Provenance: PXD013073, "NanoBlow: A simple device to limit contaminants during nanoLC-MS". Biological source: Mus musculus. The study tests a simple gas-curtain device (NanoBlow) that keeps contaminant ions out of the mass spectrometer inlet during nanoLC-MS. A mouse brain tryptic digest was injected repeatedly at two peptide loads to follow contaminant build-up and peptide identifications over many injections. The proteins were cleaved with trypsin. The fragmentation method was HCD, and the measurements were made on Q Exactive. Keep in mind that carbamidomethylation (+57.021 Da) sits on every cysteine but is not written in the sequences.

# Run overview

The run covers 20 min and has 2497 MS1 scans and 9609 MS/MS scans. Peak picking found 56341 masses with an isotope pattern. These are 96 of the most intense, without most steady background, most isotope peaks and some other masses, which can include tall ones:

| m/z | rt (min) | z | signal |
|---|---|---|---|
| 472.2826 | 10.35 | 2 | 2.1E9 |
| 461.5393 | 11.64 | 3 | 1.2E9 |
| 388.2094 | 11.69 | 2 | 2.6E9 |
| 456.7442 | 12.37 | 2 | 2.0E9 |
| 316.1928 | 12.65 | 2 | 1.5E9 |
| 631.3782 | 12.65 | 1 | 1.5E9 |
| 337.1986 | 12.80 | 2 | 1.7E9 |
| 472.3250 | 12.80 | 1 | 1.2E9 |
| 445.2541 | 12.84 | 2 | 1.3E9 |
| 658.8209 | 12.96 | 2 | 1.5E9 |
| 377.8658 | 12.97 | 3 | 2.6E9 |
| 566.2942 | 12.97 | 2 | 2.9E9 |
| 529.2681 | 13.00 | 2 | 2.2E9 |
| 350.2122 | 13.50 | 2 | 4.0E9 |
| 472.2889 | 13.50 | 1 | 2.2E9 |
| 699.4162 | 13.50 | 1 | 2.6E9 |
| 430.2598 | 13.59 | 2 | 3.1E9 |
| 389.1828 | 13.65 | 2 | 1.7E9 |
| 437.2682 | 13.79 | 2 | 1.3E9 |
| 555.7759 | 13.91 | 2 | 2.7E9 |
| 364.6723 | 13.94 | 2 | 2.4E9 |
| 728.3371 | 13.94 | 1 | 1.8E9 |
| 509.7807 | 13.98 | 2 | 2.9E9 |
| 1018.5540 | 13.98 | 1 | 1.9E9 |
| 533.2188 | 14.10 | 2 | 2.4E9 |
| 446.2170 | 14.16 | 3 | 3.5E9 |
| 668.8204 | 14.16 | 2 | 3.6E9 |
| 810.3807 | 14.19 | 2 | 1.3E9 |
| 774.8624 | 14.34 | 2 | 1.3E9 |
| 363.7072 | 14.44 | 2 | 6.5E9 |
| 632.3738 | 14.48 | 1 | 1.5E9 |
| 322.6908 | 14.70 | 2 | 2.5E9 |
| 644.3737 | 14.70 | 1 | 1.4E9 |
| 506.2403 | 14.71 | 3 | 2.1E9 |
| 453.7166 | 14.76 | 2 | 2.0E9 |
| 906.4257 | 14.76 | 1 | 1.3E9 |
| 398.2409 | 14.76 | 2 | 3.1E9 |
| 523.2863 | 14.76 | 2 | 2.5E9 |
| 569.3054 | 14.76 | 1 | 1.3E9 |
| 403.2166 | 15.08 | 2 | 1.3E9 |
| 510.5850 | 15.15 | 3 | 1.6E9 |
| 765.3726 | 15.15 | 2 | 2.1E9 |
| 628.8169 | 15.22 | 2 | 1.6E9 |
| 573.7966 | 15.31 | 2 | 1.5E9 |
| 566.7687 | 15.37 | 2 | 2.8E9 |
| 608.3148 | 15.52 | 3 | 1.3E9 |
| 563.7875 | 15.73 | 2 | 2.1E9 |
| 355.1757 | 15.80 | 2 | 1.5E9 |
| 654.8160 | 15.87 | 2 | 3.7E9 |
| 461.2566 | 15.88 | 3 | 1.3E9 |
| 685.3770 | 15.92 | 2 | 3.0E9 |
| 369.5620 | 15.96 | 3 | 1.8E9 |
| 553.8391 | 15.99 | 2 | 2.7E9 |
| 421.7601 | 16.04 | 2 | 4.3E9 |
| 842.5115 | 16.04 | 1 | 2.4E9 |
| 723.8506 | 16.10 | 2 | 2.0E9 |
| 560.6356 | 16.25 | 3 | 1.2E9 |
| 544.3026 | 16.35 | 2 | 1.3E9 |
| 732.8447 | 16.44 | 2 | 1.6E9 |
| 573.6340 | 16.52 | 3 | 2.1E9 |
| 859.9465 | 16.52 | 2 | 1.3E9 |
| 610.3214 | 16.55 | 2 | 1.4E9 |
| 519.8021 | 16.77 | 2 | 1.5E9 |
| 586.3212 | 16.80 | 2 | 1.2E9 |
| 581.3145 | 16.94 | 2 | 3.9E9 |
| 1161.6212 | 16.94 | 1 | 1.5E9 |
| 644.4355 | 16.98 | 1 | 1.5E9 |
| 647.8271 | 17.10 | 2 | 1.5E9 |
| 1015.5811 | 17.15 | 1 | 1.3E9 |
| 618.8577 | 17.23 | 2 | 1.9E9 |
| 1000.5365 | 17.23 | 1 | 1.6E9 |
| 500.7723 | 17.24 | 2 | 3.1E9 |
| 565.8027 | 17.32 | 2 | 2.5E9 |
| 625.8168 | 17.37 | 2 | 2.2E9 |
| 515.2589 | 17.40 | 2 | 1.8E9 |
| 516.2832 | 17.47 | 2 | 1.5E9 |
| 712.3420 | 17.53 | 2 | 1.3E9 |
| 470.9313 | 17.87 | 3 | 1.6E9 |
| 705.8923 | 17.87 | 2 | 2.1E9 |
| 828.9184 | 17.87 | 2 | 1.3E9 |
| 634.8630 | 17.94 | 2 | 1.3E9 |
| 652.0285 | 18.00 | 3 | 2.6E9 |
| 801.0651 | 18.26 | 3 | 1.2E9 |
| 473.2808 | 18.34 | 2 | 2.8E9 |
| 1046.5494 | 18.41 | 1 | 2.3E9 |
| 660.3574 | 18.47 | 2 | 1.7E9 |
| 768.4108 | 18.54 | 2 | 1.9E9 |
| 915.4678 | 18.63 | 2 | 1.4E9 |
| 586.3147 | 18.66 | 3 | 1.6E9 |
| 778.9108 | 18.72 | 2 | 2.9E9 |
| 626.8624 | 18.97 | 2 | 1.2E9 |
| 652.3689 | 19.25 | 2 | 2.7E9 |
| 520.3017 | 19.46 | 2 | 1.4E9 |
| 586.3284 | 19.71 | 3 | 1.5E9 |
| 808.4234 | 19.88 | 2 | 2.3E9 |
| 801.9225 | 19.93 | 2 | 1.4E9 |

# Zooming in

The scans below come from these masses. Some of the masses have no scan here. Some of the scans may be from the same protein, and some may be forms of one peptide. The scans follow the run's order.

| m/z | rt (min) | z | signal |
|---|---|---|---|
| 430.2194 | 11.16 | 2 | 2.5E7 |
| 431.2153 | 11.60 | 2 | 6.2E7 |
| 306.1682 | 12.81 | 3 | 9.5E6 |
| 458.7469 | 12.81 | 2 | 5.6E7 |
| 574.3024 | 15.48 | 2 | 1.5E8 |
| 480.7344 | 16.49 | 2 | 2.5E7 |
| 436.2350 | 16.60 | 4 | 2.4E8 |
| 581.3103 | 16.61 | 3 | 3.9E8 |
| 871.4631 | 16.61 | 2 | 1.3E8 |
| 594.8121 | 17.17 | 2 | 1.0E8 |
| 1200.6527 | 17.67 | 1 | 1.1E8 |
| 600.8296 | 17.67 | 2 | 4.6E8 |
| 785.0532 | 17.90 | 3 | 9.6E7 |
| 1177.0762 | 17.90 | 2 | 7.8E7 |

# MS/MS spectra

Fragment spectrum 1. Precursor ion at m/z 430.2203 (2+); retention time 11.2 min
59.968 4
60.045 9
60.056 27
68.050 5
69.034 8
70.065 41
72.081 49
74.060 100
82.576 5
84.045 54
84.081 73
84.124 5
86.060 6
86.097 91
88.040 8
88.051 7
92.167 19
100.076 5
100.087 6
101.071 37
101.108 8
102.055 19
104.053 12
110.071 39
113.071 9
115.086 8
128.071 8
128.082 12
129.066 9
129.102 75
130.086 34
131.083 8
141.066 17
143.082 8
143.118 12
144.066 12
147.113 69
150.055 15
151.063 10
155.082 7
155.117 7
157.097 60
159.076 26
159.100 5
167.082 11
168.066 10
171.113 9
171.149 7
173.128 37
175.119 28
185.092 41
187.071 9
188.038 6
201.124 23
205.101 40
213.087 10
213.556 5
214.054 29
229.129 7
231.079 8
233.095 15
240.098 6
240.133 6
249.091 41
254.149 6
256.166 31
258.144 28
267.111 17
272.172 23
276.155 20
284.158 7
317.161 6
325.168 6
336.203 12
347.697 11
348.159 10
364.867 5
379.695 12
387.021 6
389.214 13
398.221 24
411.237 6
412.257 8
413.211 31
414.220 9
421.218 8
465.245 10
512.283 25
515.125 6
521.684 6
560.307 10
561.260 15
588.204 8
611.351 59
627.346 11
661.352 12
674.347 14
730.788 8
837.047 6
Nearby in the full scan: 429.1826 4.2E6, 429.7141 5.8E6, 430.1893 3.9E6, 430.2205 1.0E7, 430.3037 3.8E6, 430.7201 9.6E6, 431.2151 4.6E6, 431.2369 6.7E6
Best hit: TM[Oxidation]VVHEK (high)
Source protein: Superoxide dismutase [Cu-Zn] (Sod1, P08228)
Marked peaks:
a1 74.060
y1-H2O 129.102
immonium K-NH3 84.081
y1 147.113
y5 611.351
immonium E-H2O 84.045
immonium V 72.081
b2 249.091
b2-CH4SO 185.092
immonium H 110.071
y1-NH3 130.086
y3 413.211
y2-H2O 258.144
y4 512.283
precursor-CH4SO 2+ 398.221
y2 276.155
immonium E 102.055
immonium M 104.053
internal-VVH 336.203
y6 2+ 379.695
y6-CH4SO 2+ 347.697
b3 348.159
internal-VVHE 465.245
b2-H2O 231.079
precursor-H2O 2+ 421.218
immonium K 101.108
b3-CH4SO 284.158

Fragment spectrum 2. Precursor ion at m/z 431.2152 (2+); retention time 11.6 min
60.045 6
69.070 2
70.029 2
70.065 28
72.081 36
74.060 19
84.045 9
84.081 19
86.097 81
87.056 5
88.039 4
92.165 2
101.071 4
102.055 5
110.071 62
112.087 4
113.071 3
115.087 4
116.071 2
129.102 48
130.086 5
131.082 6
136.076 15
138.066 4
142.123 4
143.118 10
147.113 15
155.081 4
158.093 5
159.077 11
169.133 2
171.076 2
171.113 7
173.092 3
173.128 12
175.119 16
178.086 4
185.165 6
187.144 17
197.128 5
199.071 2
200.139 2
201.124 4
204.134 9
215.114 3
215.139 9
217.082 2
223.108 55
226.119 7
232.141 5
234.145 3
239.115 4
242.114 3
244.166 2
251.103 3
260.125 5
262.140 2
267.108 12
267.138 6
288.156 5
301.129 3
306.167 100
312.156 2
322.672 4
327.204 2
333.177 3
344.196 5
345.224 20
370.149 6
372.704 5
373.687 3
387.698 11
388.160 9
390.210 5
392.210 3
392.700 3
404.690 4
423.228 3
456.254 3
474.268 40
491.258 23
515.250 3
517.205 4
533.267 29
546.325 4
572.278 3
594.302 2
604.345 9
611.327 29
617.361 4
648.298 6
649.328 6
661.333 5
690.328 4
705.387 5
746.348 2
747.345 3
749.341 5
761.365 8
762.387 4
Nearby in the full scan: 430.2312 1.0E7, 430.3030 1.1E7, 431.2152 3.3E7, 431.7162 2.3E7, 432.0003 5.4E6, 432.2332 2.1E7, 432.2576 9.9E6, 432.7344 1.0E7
Best hit: SYHEIGR (high)
Source protein: Electrogenic sodium bicarbonate cotransporter 1 (Slc4a4, O88343)
Marked peaks:
y5 2+ 306.167
immonium L/I 86.097
immonium H 110.071
a2 223.108
y4 474.268
y5 611.327
y3 345.224
y1 175.119
immonium Y 136.076
internal-HE 267.108
y6 2+ 387.698
internal-IG-CO 143.118
immonium E-H2O 84.045
b3 388.160
internal-IG 171.113
b3-H2O 370.149
a1 60.045
y2 232.141
y1-NH3 158.093
immonium E 102.055
immonium R-NH3 112.087
b4 517.205
internal-HE-CO 239.115
b2 251.103
y4-H2O 456.254
internal-YH 301.129
y2-NH3 215.114
y5-NH3 594.302

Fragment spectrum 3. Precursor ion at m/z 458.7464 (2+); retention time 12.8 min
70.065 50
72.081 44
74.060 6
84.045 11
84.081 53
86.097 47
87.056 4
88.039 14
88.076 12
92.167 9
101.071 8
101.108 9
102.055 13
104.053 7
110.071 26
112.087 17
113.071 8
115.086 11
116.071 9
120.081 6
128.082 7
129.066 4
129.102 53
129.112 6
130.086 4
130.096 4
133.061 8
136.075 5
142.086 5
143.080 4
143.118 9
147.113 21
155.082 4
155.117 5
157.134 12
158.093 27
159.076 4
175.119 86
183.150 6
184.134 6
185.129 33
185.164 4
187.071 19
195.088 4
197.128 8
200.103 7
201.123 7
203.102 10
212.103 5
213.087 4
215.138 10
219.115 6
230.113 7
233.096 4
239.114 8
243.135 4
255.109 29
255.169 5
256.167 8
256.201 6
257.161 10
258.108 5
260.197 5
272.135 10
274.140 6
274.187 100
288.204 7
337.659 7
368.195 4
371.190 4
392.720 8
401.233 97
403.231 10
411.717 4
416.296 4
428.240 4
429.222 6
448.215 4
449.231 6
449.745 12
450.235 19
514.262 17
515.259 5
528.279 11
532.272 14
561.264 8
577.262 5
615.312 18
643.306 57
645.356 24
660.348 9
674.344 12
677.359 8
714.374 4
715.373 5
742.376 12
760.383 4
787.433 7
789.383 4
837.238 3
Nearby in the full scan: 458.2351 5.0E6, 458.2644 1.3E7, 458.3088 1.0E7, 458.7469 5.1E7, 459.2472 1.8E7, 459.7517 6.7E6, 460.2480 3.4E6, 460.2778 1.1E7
Best hit: DRLEEVR (high)
Source protein: Apolipoprotein E (Apoe, P08226)
Marked peaks:
y2 274.187
y6 2+ 401.233
y1 175.119
b5 643.306
immonium L/I 86.097
immonium V 72.081
b2-NH3 255.109
y1-NH3 158.093
y5 645.356
precursor-NH3 2+ 450.235
a5 615.312
b4 514.262
immonium R-NH3 112.087
a1 88.039
y4 532.272
immonium E 102.055
b6 742.376
precursor-H2O 2+ 449.745
immonium E-H2O 84.045
internal-RLEE 528.279
b2 272.135
y3 403.231
internal-LE-CO 215.138
y2-NH3 257.161
y6-NH3 2+ 392.720
a6 714.374
b3-NH3 368.195
internal-LE 243.135

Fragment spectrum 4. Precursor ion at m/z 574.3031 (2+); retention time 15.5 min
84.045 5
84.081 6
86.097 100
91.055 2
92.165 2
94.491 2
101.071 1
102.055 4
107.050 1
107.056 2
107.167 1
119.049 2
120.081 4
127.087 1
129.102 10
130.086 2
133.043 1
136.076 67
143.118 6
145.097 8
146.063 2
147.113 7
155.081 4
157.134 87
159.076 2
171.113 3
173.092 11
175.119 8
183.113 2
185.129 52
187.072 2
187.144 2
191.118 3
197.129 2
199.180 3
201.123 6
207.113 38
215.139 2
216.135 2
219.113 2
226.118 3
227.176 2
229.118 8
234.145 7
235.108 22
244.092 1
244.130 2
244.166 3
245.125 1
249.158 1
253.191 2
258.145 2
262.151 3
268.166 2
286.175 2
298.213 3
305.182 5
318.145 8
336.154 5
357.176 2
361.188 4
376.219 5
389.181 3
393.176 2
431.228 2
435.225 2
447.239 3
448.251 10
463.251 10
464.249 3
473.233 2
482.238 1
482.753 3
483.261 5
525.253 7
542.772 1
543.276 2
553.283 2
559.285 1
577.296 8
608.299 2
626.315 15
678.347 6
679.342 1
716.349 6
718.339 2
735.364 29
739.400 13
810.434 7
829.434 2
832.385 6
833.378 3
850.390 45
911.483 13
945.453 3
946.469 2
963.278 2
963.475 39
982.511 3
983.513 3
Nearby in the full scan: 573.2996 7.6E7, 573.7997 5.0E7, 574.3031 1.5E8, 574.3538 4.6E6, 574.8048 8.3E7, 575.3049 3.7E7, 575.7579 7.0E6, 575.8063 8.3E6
Best hit: AIIDGTESVSR (high)
Source protein: Receptor-type tyrosine-protein phosphatase zeta (Ptprz1, B9EKR1)
Marked peaks:
immonium L/I 86.097
a2 157.134
b2 185.129
y8 850.390
y9 963.475
y7 735.364
y4 448.251
y5 577.296
internal-ID 229.118
y1 175.119
y8-H2O 832.385
internal-ID-CO 201.123
y6 678.347
immonium E-H2O 84.045
immonium E 102.055
y2 262.151
internal-II-CO 199.180
b3 298.213
y9-H2O 2+ 473.233
internal-GT 159.076
y7-NH3 718.339
y4-NH3 431.228
internal-II 227.176
y9 2+ 482.238
y5-H2O 559.285
y2-NH3 245.125
Probable second peptide in the scan: YATALYSAASK, charge 2, m/z 573.30; its peaks: y1 147.113, y2 234.145, b2 235.108, y3 305.182, b3 336.154, y4 376.219, y5 463.251, y6 626.315, y7 739.400, y8 810.434, y9 911.483

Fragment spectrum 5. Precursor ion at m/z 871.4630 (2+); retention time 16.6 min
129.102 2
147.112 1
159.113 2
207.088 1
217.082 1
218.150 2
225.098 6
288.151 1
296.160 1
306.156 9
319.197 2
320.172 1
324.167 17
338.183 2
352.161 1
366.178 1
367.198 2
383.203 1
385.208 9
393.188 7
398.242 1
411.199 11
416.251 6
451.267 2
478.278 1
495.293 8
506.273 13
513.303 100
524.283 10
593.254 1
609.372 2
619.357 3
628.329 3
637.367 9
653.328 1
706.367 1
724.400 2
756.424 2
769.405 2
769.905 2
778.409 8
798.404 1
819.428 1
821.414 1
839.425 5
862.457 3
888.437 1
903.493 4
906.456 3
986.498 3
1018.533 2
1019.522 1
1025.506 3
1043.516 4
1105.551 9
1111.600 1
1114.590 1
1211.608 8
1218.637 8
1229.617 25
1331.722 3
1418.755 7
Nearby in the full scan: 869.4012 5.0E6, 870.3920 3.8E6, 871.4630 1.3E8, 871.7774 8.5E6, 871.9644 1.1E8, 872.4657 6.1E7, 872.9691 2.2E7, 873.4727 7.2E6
Best hit: SVHSLISDFKDPPTAK (high)
Source protein: Syntaxin-binding protein 1 (Stxbp1, O08599)
Marked peaks:
y5 513.303
b11 1229.617
b3 324.167
b5-H2O 506.273
b4 411.199
b5 524.283
y10 1105.551
b6 637.367
b3-H2O 306.156
y11 1218.637
y14 2+ 778.409
b11-H2O 1211.608
y5-H2O 495.293
y13 1418.755
b4-H2O 393.188
internal-HS 225.098
y4 416.251
b8 839.425
y8 903.493
y12 1331.722
b9 986.498
y6 628.329
b6-H2O 619.357
precursor-H2O 2+ 862.457
internal-HSLI 451.267
internal-HSL 338.183
y2 218.150
y14-H2O 2+ isotope 769.905
y1-H2O 129.102
y14-H2O 2+ 769.405
internal-PPTA 367.198
a6 609.372
y3 319.197
b7 724.400
y7 756.424
a2 159.113
internal-PPT 296.160
b8-H2O 821.414
internal-HS-H2O 207.088
y15-NH3 2+ 819.428
b10 1114.590
b15 2+ 798.404
y1 147.112
a4 383.203
internal-HSL-H2O 320.172
y4-H2O 398.242

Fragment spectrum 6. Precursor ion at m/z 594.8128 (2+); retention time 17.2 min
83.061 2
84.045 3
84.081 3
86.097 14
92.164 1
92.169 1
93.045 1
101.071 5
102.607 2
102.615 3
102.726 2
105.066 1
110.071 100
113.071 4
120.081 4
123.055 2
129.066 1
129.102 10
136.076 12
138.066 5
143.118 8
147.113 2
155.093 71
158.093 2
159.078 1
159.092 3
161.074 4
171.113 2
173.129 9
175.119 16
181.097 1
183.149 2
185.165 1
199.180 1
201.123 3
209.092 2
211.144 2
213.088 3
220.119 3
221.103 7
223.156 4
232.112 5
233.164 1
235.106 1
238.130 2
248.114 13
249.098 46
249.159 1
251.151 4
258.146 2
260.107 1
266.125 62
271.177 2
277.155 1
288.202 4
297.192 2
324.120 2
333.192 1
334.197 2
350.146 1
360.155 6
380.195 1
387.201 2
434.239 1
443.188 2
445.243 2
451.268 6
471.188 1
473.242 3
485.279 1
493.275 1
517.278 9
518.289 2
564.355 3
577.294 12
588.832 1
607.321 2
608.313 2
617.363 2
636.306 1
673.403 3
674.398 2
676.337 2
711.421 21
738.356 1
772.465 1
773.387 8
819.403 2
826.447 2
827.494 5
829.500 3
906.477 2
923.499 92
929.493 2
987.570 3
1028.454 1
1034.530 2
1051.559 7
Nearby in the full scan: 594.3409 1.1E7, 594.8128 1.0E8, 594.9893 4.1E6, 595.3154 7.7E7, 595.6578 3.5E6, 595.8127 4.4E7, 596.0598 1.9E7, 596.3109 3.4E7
Best hit: HQPDFIYLR (high)
Source protein: Electrogenic sodium bicarbonate cotransporter 1 (Slc4a4, O88343) (or a close relative)
Marked peaks:
immonium H 110.071
y7 923.499
b2 266.125
b2-NH3 249.098
y5 711.421
y1 175.119
immonium L/I 86.097
b2-H2O 248.114
immonium Y 136.076
y8-H2O 2+ 517.278
y8 1051.559
y3 451.268
internal-PDF 360.155
immonium Q 101.071
y2 288.202
immonium F 120.081
internal-PD 213.088
y4 564.355
internal-PDFI 473.242
immonium Q-NH3 84.045
y6 826.447
y8-NH3 1034.530
a2 238.130
y2-NH3 271.177
y7-NH3 906.477
y1-NH3 158.093
y3-NH3 434.239
internal-IY 277.155
internal-PDFIY 636.306
internal-IY-CO 249.159
b6 738.356
Probable second peptide in the scan: HLEINPDHPIVETLR, charge 3, m/z 594.99; its peaks: b2 251.151, b3 380.195, b4 493.275, b5 607.321, y5 617.363, b7 819.403, y7 827.494

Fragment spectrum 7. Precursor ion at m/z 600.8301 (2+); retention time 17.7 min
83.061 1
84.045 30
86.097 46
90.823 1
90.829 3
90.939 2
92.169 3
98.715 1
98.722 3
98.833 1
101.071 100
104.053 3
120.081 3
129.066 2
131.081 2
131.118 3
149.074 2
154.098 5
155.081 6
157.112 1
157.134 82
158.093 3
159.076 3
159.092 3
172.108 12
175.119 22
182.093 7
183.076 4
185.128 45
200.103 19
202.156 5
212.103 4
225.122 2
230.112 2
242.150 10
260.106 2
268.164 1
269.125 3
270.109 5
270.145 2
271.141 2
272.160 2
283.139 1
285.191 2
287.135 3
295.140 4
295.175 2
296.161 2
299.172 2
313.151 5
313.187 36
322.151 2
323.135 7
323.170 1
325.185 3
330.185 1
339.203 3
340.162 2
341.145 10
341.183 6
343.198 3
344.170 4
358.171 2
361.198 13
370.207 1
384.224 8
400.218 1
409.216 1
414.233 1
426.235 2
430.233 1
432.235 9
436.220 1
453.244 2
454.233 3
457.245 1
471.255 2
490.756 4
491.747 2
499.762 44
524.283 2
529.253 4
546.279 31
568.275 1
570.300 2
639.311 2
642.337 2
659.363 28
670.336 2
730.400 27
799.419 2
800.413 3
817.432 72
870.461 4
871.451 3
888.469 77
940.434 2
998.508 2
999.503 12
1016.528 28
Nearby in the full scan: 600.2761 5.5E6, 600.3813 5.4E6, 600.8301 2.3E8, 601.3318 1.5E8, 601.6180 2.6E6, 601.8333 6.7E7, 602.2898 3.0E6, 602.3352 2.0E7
Best hit: ALQASALNAWR (high)
Source protein: Fructose-bisphosphate aldolase C (Aldoc, P05063)
Marked peaks:
immonium Q 101.071
a2 157.134
y8 888.469
y7 817.432
immonium L/I 86.097
b2 185.128
y9-H2O 2+ 499.762
b3 313.187
y4 546.279
immonium Q-NH3 84.045
y5 659.363
y9 1016.528
y6 730.400
y1 175.119
internal-QA 200.103
y2 361.198
y9-NH3 999.503
internal-QA-CO 172.108
internal-LQ 242.150
y3 432.235
b4 384.224
y4-NH3 529.253
internal-ASA-H2O 212.103
y2-NH3 344.170
y8-H2O 870.461
immonium W 159.092
b5-NH3 454.233
y1-NH3 158.093
internal-QAS-H2O 269.125
internal-ASAL 343.198
internal-AS 159.076
internal-QAS 287.135
y9-H2O 998.508
a3 285.191
b5-H2O 453.244
y7-H2O 799.419
internal-SAL 272.160
internal-AS-CO 131.081
b6-H2O 524.283
internal-QASA 358.171
b5 471.255
b3-H2O 295.175
y5-NH3 642.337
internal-ALN 299.172
b3-NH3 296.161
internal-ASA 230.112
y5 2+ 330.185
y8-NH3 2+ 436.220
internal-ALNA 370.207
y7 2+ 409.216
y7-H2O 2+ 400.218

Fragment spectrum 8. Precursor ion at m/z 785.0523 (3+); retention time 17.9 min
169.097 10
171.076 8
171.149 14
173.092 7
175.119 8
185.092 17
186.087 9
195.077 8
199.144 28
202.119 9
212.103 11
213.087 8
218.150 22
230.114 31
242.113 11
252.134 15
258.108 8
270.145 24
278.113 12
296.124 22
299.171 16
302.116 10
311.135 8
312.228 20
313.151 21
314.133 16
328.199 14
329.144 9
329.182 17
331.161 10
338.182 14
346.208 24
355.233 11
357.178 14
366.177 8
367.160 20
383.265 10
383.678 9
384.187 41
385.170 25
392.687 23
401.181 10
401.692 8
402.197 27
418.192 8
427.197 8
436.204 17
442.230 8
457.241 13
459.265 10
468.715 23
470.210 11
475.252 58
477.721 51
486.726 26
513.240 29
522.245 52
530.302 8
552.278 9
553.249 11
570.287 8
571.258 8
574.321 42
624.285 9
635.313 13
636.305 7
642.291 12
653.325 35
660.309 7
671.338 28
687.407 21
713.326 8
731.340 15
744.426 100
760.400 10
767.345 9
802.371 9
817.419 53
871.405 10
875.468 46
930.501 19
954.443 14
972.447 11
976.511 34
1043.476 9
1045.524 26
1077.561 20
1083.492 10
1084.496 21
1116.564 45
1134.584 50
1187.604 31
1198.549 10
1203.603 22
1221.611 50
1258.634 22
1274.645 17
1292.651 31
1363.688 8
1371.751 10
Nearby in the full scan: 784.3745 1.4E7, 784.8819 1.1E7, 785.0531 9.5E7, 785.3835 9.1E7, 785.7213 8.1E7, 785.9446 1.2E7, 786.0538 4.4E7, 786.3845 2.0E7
Best hit: QTTAPATMSTAASGTTMGLVEQAK (high)
Source protein: Calcium/calmodulin-dependent protein kinase type II subunit beta (Camk2b, P28652)
Marked peaks:
y7 744.426
y4 475.252
y11 1134.584
y12 1221.611
y8 875.468
y11-H2O 1116.564
y5 574.321
b4-H2O 384.187
b7-H2O 653.325
y9 976.511
y13 1292.651
b2 230.114
b7 671.338
b4 402.197
b4-NH3 385.170
internal-TAP 270.145
y3 346.208
y2 218.150
y12-H2O 1203.603
y6 687.407
b3-H2O 313.151
y10 1077.561
y13-H2O 1274.645
y3-NH3 329.182
b3-NH3 314.133
internal-TAP-H2O 252.134
y3-H2O 328.199
internal-VEQ 357.178
y4-H2O 457.241
b10-H2O 972.447
b2-H2O 212.103
b9-H2O 871.405
internal-AP 169.097
b3 331.161
a2 202.119
b8 802.371
b6-H2O 552.278
internal-EQA 329.144
b11-H2O 1043.476
b6 570.287
internal-EQA-H2O 311.135
y14 1363.688
internal-EQ 258.108
b2-NH3 213.087
internal-TA 173.092

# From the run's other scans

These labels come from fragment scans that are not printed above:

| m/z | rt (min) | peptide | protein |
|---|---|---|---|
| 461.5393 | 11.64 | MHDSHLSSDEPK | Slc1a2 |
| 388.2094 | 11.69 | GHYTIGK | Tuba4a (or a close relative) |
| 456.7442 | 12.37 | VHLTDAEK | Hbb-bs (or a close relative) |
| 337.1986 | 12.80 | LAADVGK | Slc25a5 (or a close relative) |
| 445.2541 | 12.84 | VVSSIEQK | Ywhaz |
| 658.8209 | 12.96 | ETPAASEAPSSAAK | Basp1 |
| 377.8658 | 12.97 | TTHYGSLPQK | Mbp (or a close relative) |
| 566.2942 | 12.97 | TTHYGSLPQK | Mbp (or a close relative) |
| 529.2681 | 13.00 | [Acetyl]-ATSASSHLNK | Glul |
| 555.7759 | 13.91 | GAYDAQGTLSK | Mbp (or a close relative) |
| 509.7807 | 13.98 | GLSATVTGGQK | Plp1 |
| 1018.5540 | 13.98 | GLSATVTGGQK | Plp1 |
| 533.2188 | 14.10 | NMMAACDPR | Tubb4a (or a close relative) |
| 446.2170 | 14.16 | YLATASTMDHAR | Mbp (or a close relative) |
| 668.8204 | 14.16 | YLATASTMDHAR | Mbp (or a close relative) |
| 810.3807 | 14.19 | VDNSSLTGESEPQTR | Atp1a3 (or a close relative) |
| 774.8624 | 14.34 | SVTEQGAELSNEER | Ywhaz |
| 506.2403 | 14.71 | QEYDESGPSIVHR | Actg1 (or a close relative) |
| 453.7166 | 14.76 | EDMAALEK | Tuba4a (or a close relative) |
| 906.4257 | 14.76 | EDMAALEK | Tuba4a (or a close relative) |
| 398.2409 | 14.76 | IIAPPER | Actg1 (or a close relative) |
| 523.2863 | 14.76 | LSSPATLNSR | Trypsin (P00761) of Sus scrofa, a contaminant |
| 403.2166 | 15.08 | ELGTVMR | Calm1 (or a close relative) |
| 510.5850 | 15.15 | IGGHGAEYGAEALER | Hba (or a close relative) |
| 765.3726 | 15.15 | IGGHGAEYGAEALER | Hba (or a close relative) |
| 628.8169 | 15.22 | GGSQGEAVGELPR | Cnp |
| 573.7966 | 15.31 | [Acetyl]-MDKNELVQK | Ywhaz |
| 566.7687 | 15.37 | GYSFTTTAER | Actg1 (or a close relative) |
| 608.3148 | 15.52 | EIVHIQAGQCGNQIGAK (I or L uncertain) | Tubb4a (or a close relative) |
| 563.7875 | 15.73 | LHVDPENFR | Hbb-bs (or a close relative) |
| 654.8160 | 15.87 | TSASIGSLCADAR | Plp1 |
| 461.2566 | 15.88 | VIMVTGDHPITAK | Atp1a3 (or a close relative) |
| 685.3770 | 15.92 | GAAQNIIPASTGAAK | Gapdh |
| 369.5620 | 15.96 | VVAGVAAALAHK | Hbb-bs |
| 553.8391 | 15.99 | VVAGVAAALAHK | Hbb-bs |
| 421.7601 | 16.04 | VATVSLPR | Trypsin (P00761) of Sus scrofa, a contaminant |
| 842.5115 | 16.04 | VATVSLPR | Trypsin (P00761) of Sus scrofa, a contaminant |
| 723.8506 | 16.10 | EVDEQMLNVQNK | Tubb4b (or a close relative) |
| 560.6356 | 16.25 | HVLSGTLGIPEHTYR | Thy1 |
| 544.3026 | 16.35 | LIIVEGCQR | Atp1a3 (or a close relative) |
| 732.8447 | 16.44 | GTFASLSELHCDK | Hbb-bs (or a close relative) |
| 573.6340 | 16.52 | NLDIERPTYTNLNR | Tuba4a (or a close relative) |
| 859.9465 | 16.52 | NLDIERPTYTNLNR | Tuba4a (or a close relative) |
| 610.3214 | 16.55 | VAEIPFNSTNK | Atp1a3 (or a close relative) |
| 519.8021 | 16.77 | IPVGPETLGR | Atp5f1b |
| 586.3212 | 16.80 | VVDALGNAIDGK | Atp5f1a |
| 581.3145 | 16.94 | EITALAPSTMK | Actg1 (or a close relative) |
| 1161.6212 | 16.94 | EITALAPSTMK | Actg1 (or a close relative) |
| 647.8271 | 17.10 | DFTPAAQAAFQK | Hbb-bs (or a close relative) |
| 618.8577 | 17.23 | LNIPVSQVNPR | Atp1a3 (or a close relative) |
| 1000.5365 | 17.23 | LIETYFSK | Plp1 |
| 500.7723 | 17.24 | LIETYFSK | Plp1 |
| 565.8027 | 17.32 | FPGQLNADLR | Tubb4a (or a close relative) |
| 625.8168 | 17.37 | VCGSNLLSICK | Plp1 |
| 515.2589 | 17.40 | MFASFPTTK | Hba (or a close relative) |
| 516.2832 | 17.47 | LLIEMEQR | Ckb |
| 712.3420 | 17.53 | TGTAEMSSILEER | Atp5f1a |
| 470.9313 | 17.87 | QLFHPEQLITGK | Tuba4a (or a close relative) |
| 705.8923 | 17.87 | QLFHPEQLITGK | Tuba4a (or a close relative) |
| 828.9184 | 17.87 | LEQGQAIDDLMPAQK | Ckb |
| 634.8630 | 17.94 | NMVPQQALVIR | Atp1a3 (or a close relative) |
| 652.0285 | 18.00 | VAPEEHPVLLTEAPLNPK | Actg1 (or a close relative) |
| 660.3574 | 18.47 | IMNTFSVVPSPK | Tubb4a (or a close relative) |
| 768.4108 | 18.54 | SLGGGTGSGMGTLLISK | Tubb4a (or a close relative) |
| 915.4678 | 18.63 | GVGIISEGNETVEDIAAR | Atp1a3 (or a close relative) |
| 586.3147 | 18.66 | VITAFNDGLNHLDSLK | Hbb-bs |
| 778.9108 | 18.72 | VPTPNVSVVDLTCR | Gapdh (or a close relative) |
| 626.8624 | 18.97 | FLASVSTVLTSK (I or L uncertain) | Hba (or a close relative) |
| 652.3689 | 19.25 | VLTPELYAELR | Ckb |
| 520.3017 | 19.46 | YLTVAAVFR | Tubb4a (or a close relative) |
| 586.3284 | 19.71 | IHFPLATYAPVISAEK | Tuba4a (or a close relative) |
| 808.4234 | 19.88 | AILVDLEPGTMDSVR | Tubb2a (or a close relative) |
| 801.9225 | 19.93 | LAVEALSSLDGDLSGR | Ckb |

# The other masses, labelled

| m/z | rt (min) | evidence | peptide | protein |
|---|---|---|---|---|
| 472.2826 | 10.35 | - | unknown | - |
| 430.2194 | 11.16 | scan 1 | TM[Oxidation]VVHEK | Sod1 |
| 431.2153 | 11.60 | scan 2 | SYHEIGR | Slc4a4 |
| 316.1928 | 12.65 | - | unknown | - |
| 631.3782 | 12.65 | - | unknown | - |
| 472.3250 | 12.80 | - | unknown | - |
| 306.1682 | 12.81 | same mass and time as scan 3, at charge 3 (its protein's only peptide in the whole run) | DRLEEVR | Apoe (rests on one peptide) |
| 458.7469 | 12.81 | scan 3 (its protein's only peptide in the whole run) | DRLEEVR | Apoe (rests on one peptide) |
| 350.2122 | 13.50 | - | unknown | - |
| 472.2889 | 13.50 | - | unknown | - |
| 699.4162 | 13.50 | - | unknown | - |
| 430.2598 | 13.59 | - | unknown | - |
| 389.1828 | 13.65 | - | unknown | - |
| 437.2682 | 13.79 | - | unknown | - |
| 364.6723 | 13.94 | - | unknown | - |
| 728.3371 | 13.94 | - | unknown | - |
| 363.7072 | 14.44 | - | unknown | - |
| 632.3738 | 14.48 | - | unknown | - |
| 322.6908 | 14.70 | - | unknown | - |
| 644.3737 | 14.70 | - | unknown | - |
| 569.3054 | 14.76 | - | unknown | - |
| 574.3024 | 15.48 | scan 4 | AIIDGTESVSR | Ptprz1 |
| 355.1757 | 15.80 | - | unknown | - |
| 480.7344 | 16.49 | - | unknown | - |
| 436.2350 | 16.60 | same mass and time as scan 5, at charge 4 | SVHSLISDFKDPPTAK | Stxbp1 |
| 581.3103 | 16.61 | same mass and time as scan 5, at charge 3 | SVHSLISDFKDPPTAK | Stxbp1 |
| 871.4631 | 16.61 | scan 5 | SVHSLISDFKDPPTAK | Stxbp1 |
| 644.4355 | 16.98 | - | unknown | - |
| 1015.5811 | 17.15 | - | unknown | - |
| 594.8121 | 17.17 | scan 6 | HQPDFIYLR | Slc4a4 (or a close relative) |
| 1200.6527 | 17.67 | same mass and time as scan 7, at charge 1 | ALQASALNAWR | Aldoc |
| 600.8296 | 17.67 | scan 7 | ALQASALNAWR | Aldoc |
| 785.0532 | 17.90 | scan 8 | QTTAPATMSTAASGTTMGLVEQAK | Camk2b |
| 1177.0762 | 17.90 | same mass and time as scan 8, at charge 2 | QTTAPATMSTAASGTTMGLVEQAK | Camk2b |
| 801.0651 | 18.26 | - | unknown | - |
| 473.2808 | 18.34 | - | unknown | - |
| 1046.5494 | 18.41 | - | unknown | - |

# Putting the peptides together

- Scans 2 and 6: 2 peptides of Electrogenic sodium bicarbonate cotransporter 1 (Slc4a4, O88343). These scans cover residues 336-342 and 935-943 of its 1079 residues. 1 of the peptides could also come from a close relative.